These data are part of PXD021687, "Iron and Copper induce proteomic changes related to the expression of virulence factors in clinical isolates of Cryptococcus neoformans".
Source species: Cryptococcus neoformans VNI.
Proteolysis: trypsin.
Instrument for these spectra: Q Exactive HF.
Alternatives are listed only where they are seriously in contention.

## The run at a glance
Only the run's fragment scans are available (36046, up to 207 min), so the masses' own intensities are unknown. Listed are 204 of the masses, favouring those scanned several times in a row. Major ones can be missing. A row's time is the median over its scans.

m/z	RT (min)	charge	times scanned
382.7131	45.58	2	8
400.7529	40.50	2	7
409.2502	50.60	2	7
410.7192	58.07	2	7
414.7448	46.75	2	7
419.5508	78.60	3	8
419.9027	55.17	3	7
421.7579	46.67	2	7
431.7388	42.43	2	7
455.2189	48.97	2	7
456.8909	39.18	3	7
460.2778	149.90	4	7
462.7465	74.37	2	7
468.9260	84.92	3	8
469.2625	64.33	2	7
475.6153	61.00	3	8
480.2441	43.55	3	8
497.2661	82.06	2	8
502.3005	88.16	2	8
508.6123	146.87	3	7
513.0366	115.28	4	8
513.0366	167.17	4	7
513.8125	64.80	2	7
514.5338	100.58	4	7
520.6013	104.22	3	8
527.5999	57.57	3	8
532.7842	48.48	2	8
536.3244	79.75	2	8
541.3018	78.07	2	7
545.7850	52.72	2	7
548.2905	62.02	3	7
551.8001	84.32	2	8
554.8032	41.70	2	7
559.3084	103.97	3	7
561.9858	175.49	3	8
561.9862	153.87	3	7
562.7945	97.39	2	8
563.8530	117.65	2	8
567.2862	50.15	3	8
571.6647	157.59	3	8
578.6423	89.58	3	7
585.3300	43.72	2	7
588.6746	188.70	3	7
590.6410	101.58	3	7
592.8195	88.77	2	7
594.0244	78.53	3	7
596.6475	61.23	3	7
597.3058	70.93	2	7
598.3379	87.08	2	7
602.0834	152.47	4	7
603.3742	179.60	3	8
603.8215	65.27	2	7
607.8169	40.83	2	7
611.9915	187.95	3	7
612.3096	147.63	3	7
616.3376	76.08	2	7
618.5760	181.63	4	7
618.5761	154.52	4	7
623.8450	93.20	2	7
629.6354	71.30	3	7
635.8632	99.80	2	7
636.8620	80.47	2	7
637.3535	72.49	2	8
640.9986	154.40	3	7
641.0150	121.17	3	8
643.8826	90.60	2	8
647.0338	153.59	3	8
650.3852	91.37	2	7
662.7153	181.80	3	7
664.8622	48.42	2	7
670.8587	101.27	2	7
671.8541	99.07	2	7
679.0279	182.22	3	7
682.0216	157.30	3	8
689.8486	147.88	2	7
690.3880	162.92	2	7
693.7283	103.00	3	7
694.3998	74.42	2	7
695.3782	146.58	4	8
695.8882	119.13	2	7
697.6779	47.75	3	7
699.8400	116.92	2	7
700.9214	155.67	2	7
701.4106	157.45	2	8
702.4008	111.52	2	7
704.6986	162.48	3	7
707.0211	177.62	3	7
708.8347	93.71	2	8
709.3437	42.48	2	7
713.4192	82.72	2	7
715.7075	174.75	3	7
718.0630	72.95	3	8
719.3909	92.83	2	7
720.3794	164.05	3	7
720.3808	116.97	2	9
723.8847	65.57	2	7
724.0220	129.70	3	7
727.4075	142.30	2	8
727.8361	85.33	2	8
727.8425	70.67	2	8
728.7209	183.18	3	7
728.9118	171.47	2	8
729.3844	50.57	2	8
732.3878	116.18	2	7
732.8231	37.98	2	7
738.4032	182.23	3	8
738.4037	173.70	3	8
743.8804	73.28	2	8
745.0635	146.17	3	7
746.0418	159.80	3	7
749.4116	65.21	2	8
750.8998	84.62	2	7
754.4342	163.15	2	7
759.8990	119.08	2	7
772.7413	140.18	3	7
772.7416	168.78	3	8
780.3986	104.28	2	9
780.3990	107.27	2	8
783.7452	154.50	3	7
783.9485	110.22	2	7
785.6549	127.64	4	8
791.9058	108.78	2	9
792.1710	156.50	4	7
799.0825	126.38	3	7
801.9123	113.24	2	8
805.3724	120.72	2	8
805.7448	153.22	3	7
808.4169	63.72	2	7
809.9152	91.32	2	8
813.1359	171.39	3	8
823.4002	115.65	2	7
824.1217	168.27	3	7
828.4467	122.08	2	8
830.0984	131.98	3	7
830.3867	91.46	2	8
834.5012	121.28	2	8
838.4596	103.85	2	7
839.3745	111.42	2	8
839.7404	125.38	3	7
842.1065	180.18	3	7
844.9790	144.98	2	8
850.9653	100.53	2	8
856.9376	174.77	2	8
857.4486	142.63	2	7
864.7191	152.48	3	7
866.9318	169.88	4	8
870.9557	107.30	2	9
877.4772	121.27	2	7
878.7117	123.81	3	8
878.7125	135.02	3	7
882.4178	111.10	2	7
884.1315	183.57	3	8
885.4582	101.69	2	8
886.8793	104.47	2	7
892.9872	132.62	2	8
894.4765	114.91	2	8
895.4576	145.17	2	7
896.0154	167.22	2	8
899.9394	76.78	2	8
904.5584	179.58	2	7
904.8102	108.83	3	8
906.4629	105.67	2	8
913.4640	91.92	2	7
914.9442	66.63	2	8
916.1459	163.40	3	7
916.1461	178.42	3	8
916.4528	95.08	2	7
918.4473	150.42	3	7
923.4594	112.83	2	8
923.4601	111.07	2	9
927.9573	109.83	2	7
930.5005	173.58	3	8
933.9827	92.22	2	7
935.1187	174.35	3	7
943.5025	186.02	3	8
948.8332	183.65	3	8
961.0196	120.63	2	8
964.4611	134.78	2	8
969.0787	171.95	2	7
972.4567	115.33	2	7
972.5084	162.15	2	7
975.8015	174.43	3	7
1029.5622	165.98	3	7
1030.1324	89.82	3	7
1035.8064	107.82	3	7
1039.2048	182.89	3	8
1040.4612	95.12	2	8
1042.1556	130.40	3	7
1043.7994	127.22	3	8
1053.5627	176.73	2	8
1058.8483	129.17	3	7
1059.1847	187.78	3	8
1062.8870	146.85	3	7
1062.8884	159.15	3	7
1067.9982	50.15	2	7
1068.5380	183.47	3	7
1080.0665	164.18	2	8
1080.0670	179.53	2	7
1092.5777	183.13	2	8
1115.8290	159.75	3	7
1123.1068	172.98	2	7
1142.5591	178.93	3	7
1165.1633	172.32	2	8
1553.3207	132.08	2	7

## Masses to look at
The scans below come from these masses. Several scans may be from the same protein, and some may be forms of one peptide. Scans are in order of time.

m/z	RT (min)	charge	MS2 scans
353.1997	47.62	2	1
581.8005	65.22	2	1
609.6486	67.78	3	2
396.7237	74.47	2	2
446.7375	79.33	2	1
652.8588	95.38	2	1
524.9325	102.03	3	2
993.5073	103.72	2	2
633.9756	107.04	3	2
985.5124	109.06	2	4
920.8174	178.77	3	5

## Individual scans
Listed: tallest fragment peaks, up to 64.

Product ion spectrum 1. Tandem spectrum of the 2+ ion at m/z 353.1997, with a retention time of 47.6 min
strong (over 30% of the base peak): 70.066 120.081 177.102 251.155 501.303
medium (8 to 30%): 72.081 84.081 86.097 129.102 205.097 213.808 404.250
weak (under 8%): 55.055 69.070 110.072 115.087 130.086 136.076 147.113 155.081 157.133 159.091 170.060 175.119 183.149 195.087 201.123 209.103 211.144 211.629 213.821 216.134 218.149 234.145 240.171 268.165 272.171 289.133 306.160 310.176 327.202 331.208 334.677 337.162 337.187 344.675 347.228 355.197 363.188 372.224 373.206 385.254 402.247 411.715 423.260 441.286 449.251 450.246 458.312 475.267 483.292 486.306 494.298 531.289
Peak identities:
70.066 → imm(P)
84.081 → imm(K-NH3)
86.097 → imm(L/I)
120.081 → imm(F)
129.102 → y1-H2O
130.086 → y1-NH3
147.113 → y1
155.081 → internal PG
177.102 → a2
201.123 → internal LS
205.097 → b2
216.134 → y2-H2O
234.145 → y2
251.155 → y5++
268.165 → internal PGL
347.228 → y3
355.197 → internal PGLS
404.250 → y4
483.292 → y5-H2O
501.303 → y5
Ranked matches:
  GFPGLSK, 98%
Source protein: Uncharacterized protein (CNAG_06169, J9VYB5)

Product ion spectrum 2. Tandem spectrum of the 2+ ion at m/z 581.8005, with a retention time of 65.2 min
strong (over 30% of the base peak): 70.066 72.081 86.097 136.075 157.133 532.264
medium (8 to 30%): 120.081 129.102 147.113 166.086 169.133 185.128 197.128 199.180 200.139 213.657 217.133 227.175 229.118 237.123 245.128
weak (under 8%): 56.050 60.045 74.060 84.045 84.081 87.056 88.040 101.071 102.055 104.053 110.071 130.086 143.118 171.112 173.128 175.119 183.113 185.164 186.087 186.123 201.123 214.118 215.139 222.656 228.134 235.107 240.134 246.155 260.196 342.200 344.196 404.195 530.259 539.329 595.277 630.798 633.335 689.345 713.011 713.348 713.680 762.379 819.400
Peak identities:
70.066 → imm(P)
72.081 → imm(V)
84.045 → imm(E-H2O)
84.081 → imm(K-NH3)
86.097 → imm(L/I)
87.056 → imm(N)
102.055 → imm(E)
120.081 → imm(F)
129.102 → y1-H2O
130.086 → y1-NH3
147.113 → y1
169.133 → a2
186.123 → internal VN-CO
197.128 → b2
201.123 → internal EV-CO
214.118 → internal VN
217.133 → internal PF-CO
229.118 → internal EV
245.128 → internal PF
260.196 → y2
344.196 → b3
530.259 → b5
532.264 → y9++
633.335 → y5
762.379 → y6
819.400 → y7
Ranked matches:
  VPFGEVNC(cam)LK, 99%
Source protein: Uncharacterized protein (CNAG_06169, J9VYB5)

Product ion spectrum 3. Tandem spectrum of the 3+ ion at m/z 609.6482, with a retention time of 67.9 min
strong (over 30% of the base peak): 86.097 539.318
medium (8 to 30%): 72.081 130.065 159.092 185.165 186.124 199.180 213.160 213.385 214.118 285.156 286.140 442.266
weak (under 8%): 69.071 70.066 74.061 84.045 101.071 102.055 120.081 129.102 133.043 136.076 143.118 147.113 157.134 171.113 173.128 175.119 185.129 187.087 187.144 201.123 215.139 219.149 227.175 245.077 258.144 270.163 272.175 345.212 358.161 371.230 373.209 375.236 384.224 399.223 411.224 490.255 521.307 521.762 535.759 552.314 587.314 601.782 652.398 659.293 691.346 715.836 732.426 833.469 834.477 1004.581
Peak identities: nothing assigned
Ranked matches: no peptide assigned

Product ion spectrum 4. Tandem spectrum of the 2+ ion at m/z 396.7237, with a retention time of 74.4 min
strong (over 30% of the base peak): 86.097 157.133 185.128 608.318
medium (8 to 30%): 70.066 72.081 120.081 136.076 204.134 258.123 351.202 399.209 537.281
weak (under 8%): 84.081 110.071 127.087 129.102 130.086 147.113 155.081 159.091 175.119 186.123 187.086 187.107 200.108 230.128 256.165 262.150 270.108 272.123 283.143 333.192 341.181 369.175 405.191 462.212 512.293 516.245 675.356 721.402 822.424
Peak identities:
84.081 → imm(K-NH3)
86.097 → imm(L/I)
120.081 → imm(F)
129.102 → y1-H2O
130.086 → y1-NH3
147.113 → y1
157.133 → a2
159.091 → imm(W)
185.128 → b2
186.123 → y2-H2O
187.107 → y2-NH3
204.134 → y2
230.128 → internal AW-CO
256.165 → b3
258.123 → internal AW
333.192 → y3-H2O
351.202 → y3
405.191 → internal AWF
462.212 → internal AWFG
537.281 → y4
608.318 → y5
721.402 → y6
Ranked matches:
  ALAWFGK, 99%
Source protein: Uncharacterized protein (CNAG_06169, J9VYB5)

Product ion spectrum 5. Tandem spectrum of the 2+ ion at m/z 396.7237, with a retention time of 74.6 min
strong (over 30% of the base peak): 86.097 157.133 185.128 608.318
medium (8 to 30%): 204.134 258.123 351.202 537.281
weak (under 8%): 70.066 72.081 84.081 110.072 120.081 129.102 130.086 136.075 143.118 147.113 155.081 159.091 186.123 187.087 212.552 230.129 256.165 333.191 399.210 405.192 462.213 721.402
The same precursor as scan 4 and at about the same time. The peaks in common include that scan's b2, b3, y1, y2, y3, y4, y5 and y6.
Peak identities:
84.081 → imm(K-NH3)
86.097 → imm(L/I)
120.081 → imm(F)
129.102 → y1-H2O
130.086 → y1-NH3
147.113 → y1
157.133 → a2
159.091 → imm(W)
185.128 → b2
186.123 → y2-H2O
204.134 → y2
230.129 → internal AW-CO
256.165 → b3
258.123 → internal AW
333.191 → y3-H2O
351.202 → y3
405.192 → internal AWF
462.213 → internal AWFG
537.281 → y4
608.318 → y5
721.402 → y6
Ranked matches:
  ALAWFGK, 99%
Source protein: Uncharacterized protein (CNAG_06169, J9VYB5)

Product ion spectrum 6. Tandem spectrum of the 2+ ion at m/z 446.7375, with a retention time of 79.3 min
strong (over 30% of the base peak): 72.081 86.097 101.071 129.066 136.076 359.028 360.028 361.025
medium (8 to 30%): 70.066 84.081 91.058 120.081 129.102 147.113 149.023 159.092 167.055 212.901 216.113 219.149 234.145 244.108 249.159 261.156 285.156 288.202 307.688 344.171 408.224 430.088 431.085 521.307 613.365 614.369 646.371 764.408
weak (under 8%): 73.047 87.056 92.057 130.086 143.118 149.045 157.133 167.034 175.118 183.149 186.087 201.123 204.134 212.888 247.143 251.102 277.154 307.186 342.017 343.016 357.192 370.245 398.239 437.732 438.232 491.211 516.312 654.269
Peak identities:
84.081 → imm(K-NH3)
86.097 → imm(L/I)
101.071 → a2
120.081 → imm(F)
129.066 → b2
129.102 → y1-H2O
130.086 → y1-NH3
147.113 → y1
159.092 → imm(W)
186.087 → b3
204.134 → y2
261.156 → y3
357.192 → internal GWL
408.224 → y4
437.732 → precursor-H2O++
438.232 → precursor-H2O++ iso1
521.307 → y5
764.408 → y7
Ranked matches:
  GAGWLFGGK, 99%
Source protein: Serine/threonine-protein phosphatase (CNAG_01436, J9VJR7)

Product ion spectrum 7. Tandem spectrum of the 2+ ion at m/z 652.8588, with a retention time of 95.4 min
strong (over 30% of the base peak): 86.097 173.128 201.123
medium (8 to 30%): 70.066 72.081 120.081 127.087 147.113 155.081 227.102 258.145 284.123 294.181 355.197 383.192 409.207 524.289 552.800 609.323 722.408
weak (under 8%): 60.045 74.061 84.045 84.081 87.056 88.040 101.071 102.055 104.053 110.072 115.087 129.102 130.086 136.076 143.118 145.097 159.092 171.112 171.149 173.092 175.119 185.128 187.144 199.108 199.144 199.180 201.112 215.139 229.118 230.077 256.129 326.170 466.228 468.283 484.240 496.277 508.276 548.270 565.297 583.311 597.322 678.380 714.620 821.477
Peak identities:
60.045 → a1
70.066 → imm(P)
72.081 → imm(V)
74.061 → imm(T)
84.045 → imm(E-H2O)
84.081 → imm(K-NH3)
86.097 → imm(L/I)
88.040 → imm(D)
102.055 → imm(E)
120.081 → imm(F)
127.087 → internal GP-CO
129.102 → y1-H2O
130.086 → y1-NH3
143.118 → internal LG-CO
147.113 → y1
155.081 → internal GP
171.112 → internal LG
173.128 → a2
187.144 → internal IT-CO
199.108 → internal PE-CO
201.123 → b2
215.139 → internal IT
227.102 → internal PE
229.118 → internal EV
258.145 → b3
284.123 → internal GPE
294.181 → y2
326.170 → internal PEV
355.197 → b4
383.192 → internal GPEV
409.207 → y3
466.228 → b5-H2O
484.240 → b5
508.276 → y4
524.289 → y9++
552.800 → y10++
565.297 → b6-H2O
583.311 → b6
609.323 → y5
678.380 → b7-H2O
722.408 → y6
821.477 → y7
Ranked matches:
  SLGPEVITVDFK, 99%
Source protein: Uncharacterized protein (CNAG_06169, J9VYB5)

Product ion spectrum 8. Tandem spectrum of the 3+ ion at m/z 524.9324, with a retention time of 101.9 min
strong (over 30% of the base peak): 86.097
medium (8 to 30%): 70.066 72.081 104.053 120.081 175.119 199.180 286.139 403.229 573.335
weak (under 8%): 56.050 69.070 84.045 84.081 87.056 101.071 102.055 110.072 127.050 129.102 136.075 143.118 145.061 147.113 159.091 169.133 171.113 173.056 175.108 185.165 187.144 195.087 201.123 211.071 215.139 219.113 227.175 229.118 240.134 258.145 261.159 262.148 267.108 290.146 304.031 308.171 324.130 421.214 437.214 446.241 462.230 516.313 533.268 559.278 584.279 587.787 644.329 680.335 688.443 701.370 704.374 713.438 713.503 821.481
Peak identities:
84.045 → imm(E-H2O)
86.097 → imm(L/I)
102.055 → imm(E)
104.053 → imm(M)
110.072 → imm(H)
120.081 → imm(F)
143.118 → internal LG-CO
145.061 → a2
171.113 → internal LG
173.056 → b2
175.119 → y1
195.087 → internal GH
199.180 → internal IL-CO
201.123 → internal DI-CO
227.175 → internal IL
229.118 → internal DI
258.145 → a3
267.108 → internal HE
286.139 → b3
290.146 → y2
308.171 → internal LGH
324.130 → internal GHE
403.229 → y3
437.214 → internal LGHE
516.313 → y4
559.278 → y9++
573.335 → y5
587.787 → y10++
644.329 → y11++
704.374 → y6
Ranked matches:
  GDILGHEFMGIIDR, 99%
Source protein: Uncharacterized protein (CNAG_06169, J9VYB5)

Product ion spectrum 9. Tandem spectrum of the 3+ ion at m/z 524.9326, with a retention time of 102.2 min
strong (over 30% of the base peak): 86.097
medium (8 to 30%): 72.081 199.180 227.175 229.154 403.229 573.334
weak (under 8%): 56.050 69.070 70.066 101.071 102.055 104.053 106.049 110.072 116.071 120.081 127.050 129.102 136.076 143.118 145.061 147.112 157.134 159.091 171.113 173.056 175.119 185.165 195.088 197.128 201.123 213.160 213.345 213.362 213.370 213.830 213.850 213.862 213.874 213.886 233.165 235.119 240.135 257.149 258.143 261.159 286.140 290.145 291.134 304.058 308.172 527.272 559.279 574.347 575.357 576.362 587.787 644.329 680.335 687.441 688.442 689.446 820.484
The same precursor as scan 8 and at about the same time. Recurring here: scan 8's b3, y1, y2, y3, y5, y9++, y10++ and y11++.
Peak identities:
86.097 → imm(L/I)
102.055 → imm(E)
104.053 → imm(M)
110.072 → imm(H)
120.081 → imm(F)
143.118 → internal LG-CO
145.061 → a2
171.113 → internal LG
173.056 → b2
175.119 → y1
195.088 → internal GH
199.180 → internal IL-CO
227.175 → internal IL
258.143 → a3
286.140 → b3
290.145 → y2
308.172 → internal LGH
403.229 → y3
559.279 → y9++
573.334 → y5
587.787 → y10++
644.329 → y11++
Ranked matches:
  GDILGHEFMGIIDR, 99%
Source protein: Uncharacterized protein (CNAG_06169, J9VYB5)

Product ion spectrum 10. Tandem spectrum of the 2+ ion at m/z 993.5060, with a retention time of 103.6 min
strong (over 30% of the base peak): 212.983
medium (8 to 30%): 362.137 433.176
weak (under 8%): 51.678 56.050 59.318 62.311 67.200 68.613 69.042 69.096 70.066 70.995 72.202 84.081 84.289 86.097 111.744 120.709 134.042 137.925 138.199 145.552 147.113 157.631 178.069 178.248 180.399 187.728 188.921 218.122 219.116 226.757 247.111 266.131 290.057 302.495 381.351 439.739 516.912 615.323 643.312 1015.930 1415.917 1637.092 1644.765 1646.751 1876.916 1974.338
Peak identities:
70.066 → imm(P)
84.081 → imm(K-NH3)
86.097 → imm(L/I)
147.113 → y1
219.116 → a2
247.111 → b2
362.137 → b3
433.176 → b4
615.323 → y11-NH3++
643.312 → b6
Ranked matches:
  M(ox)VDAPIPDITQDTDVIVK, 90%
Source protein: Uncharacterized protein (CNAG_06169, J9VYB5)

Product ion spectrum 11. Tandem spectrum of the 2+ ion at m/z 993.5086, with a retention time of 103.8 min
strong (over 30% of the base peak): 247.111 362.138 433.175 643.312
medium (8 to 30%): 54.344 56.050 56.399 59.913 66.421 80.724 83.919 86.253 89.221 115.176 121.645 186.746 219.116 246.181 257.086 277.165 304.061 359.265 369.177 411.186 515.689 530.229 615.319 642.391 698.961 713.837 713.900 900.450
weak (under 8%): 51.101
Same precursor as scan 10 and at about the same time. Shared peaks include scan 10's b2, b3, b4 and b6.
Peak identities:
219.116 → a2
246.181 → y2
247.111 → b2
359.265 → y3
362.138 → b3
369.177 → b4-CH4SO
433.175 → b4
530.229 → b5
615.319 → y11-NH3++
643.312 → b6
Ranked matches:
  M(ox)VDAPIPDITQDTDVIVK, 90%
Source protein: Uncharacterized protein (CNAG_06169, J9VYB5)

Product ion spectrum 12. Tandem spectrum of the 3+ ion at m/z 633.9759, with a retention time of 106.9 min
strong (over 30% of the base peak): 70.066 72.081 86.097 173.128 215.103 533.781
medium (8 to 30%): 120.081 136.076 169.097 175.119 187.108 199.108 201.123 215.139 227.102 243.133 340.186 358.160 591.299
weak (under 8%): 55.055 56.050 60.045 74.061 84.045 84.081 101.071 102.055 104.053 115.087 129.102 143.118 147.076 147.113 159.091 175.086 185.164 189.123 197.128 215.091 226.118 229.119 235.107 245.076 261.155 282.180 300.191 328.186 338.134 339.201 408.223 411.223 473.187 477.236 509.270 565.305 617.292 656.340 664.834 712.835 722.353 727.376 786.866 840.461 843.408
Peak identities:
70.066 → imm(P)
72.081 → imm(V)
84.045 → imm(E-H2O)
84.081 → imm(K-NH3)
86.097 → imm(L/I)
101.071 → imm(Q)
102.055 → imm(E)
120.081 → imm(F)
136.076 → imm(Y)
175.119 → y1
187.108 → a2
201.123 → internal DL-CO
215.103 → b2
215.139 → internal LE-CO
226.118 → internal PQ
229.119 → internal DL
243.133 → internal LE
245.076 → internal ED
300.191 → a3
328.186 → b3
339.201 → internal PQL
358.160 → internal DLE
473.187 → internal DLED
565.305 → y4
591.299 → y9++
617.292 → internal PQLYD
664.834 → y10++
722.353 → y11++
786.866 → y12++
843.408 → y6
Ranked matches:
  VDLEDFPQLYDKFDR, 99%
Source protein: Uncharacterized protein (CNAG_06169, J9VYB5)

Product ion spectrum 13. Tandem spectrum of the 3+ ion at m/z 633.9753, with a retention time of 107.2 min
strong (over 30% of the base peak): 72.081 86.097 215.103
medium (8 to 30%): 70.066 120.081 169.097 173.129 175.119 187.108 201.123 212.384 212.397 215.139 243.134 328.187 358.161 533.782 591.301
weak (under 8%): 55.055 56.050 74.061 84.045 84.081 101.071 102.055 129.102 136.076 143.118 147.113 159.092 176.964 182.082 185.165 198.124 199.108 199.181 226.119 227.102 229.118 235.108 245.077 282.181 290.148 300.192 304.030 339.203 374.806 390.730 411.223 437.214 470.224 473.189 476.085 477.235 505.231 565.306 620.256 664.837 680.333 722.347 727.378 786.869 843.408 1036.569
Same precursor as scan 12 and at about the same time. The peaks in common include that scan's b3, y1, y4, y6, y9++, y10++, y11++ and y12++.
Peak identities:
70.066 → imm(P)
72.081 → imm(V)
84.045 → imm(E-H2O)
84.081 → imm(K-NH3)
86.097 → imm(L/I)
101.071 → imm(Q)
102.055 → imm(E)
120.081 → imm(F)
136.076 → imm(Y)
175.119 → y1
187.108 → a2
198.124 → internal PQ-CO
201.123 → internal DL-CO
215.103 → b2
215.139 → internal LE-CO
226.119 → internal PQ
229.118 → internal DL
243.134 → internal LE
245.077 → internal ED
290.148 → y2
300.192 → a3
328.187 → b3
339.203 → internal PQL
358.161 → internal DLE
437.214 → y3
473.189 → internal DLED
505.231 → internal LEDF
565.306 → y4
591.301 → y9++
664.837 → y10++
680.333 → y5
722.347 → y11++
786.869 → y12++
843.408 → y6
Ranked matches:
  VDLEDFPQLYDKFDR, 99%
Source protein: Uncharacterized protein (CNAG_06169, J9VYB5)

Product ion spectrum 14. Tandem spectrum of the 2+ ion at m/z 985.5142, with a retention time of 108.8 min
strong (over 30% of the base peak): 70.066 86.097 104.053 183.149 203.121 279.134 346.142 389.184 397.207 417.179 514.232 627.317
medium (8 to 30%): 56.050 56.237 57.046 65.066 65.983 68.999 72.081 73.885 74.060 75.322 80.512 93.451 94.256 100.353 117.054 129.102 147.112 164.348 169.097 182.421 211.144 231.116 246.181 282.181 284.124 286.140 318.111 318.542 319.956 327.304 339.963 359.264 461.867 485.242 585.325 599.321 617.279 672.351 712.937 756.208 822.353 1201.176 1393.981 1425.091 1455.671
Compared with scan 11, the neutral mass is about 15.99 Da lighter. The peaks in common include that scan's y2 and y3. Moved by the same mass: that scan's b2 to 231.116, b3 to 346.142, b4 to 417.179, b5 to 514.232, b6 to 627.317.
Peak identities:
70.066 → imm(P)
72.081 → imm(V)
74.060 → imm(T)
86.097 → imm(L/I)
104.053 → imm(M)
129.102 → y1-H2O
147.112 → y1
169.097 → internal AP
183.149 → internal PI-CO
203.121 → a2
211.144 → internal PI
231.116 → b2
246.181 → y2
282.181 → internal API
284.124 → internal DAP
286.140 → internal VDA
346.142 → b3
359.264 → y3
389.184 → a4
397.207 → internal DAPI
417.179 → b4
514.232 → b5
599.321 → a6
627.317 → b6
672.351 → y12++
Ranked matches:
  MVDAPIPDITQDTDVIVK, 90%
Source protein: Uncharacterized protein (CNAG_06169, J9VYB5)

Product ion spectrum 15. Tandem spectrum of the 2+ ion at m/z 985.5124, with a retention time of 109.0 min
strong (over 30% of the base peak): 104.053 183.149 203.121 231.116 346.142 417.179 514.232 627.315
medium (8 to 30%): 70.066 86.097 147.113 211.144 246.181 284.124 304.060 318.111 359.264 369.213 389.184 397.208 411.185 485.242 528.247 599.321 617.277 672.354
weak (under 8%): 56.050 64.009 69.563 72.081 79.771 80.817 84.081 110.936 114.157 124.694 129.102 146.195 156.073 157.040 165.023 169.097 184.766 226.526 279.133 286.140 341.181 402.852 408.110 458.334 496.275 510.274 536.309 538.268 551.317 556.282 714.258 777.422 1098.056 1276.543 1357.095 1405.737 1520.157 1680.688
The same precursor as scan 14 and at about the same time. Recurring here: scan 14's b3, b4, b5, b6, y1, y2, y3 and y12++.
Peak identities:
70.066 → imm(P)
72.081 → imm(V)
84.081 → imm(K-NH3)
86.097 → imm(L/I)
104.053 → imm(M)
129.102 → y1-H2O
147.113 → y1
169.097 → internal AP
183.149 → internal PI-CO
203.121 → a2
211.144 → internal PI
231.116 → b2
246.181 → y2
284.124 → internal DAP
286.140 → internal VDA
346.142 → b3
359.264 → y3
389.184 → a4
397.208 → internal DAPI
417.179 → b4
458.334 → y4
514.232 → b5
536.309 → internal PIPDI
599.321 → a6
627.315 → b6
672.354 → y12++
777.422 → y14++
Ranked matches:
  MVDAPIPDITQDTDVIVK, 99%
Source protein: Uncharacterized protein (CNAG_06169, J9VYB5)

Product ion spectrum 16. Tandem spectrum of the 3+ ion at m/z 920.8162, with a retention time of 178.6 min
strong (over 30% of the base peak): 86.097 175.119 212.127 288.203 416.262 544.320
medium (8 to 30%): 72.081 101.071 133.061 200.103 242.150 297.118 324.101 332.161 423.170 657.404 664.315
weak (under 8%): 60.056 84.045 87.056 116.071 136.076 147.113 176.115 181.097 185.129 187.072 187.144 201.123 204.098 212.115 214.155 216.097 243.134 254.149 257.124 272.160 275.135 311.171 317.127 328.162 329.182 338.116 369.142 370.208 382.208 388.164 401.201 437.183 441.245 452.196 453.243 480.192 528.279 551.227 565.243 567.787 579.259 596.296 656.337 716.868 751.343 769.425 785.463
Peak identities:
72.081 → imm(V)
84.045 → imm(E-H2O)
86.097 → imm(L/I)
101.071 → a1
136.076 → imm(Y)
175.119 → y1
200.103 → b2
212.127 → y3-NH3++
242.150 → internal AAV
254.149 → internal IGT-H2O
272.160 → internal IGT
329.182 → internal AAVS
332.161 → internal APY
370.208 → b4
401.201 → internal IGTE
Ranked matches:
  QAAVSLVQDYIGTEPTSTKAPYKHR, 60%
Source protein: Uncharacterized protein (CNAG_06169, J9VYB5), if the peptide is right

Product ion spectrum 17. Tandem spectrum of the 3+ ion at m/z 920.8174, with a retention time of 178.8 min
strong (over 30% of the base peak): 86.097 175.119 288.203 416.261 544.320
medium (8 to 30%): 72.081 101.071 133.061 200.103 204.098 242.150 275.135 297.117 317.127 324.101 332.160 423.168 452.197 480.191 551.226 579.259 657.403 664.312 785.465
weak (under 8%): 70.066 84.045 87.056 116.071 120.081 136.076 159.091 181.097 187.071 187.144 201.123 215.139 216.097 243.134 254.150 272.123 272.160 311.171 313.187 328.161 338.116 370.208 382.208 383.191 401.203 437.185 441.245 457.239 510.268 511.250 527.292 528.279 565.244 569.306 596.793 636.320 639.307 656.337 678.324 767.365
Peak identities:
70.066 → imm(P)
72.081 → imm(V)
84.045 → imm(E-H2O)
86.097 → imm(L/I)
101.071 → a1
136.076 → imm(Y)
175.119 → y1
200.103 → b2
242.150 → internal AAV
254.150 → internal IGT-H2O
272.160 → internal IGT
332.160 → internal APY
370.208 → b4
401.203 → internal IGTE
457.239 → b5
Ranked matches:
  QAAVSLVQDYIGTEPTSTKAPYKHR, 60%
Source protein: Uncharacterized protein (CNAG_06169, J9VYB5), if the peptide is right

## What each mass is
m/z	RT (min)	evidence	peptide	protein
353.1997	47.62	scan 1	GFPGLSK	Uncharacterized protein (J9VYB5)
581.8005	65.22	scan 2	VPFGEVNC(cam)LK	Uncharacterized protein (J9VYB5)
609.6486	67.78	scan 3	not assigned	-
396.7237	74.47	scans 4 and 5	ALAWFGK	Uncharacterized protein (J9VYB5)
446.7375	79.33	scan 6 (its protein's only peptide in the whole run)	GAGWLFGGK	Serine/threonine-protein phosphatase (J9VJR7) (rests on one peptide)
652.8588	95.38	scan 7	SLGPEVITVDFK	Uncharacterized protein (J9VYB5)
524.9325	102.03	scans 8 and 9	GDILGHEFMGIIDR	Uncharacterized protein (J9VYB5)
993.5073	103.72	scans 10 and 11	M(ox)VDAPIPDITQDTDVIVK	Uncharacterized protein (J9VYB5)
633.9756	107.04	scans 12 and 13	VDLEDFPQLYDKFDR	Uncharacterized protein (J9VYB5)
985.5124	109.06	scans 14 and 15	MVDAPIPDITQDTDVIVK	Uncharacterized protein (J9VYB5)
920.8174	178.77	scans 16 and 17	QAAVSLVQDYIGTEPTSTKAPYKHR (uncertain)	Uncharacterized protein (J9VYB5), if the peptide is right

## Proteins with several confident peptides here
- Scans 1, 2, 4, 5, 7, 8, 9, 10, 11, 12, 13, 14 and 15: 7 peptides of Uncharacterized protein (CNAG_06169, J9VYB5). These scans cover residues 34-40, 45-62, 86-99, 175-184, 258-269, 391-405 and 426-432 of its 441 residues. Scans 16 and 17 may belong here too.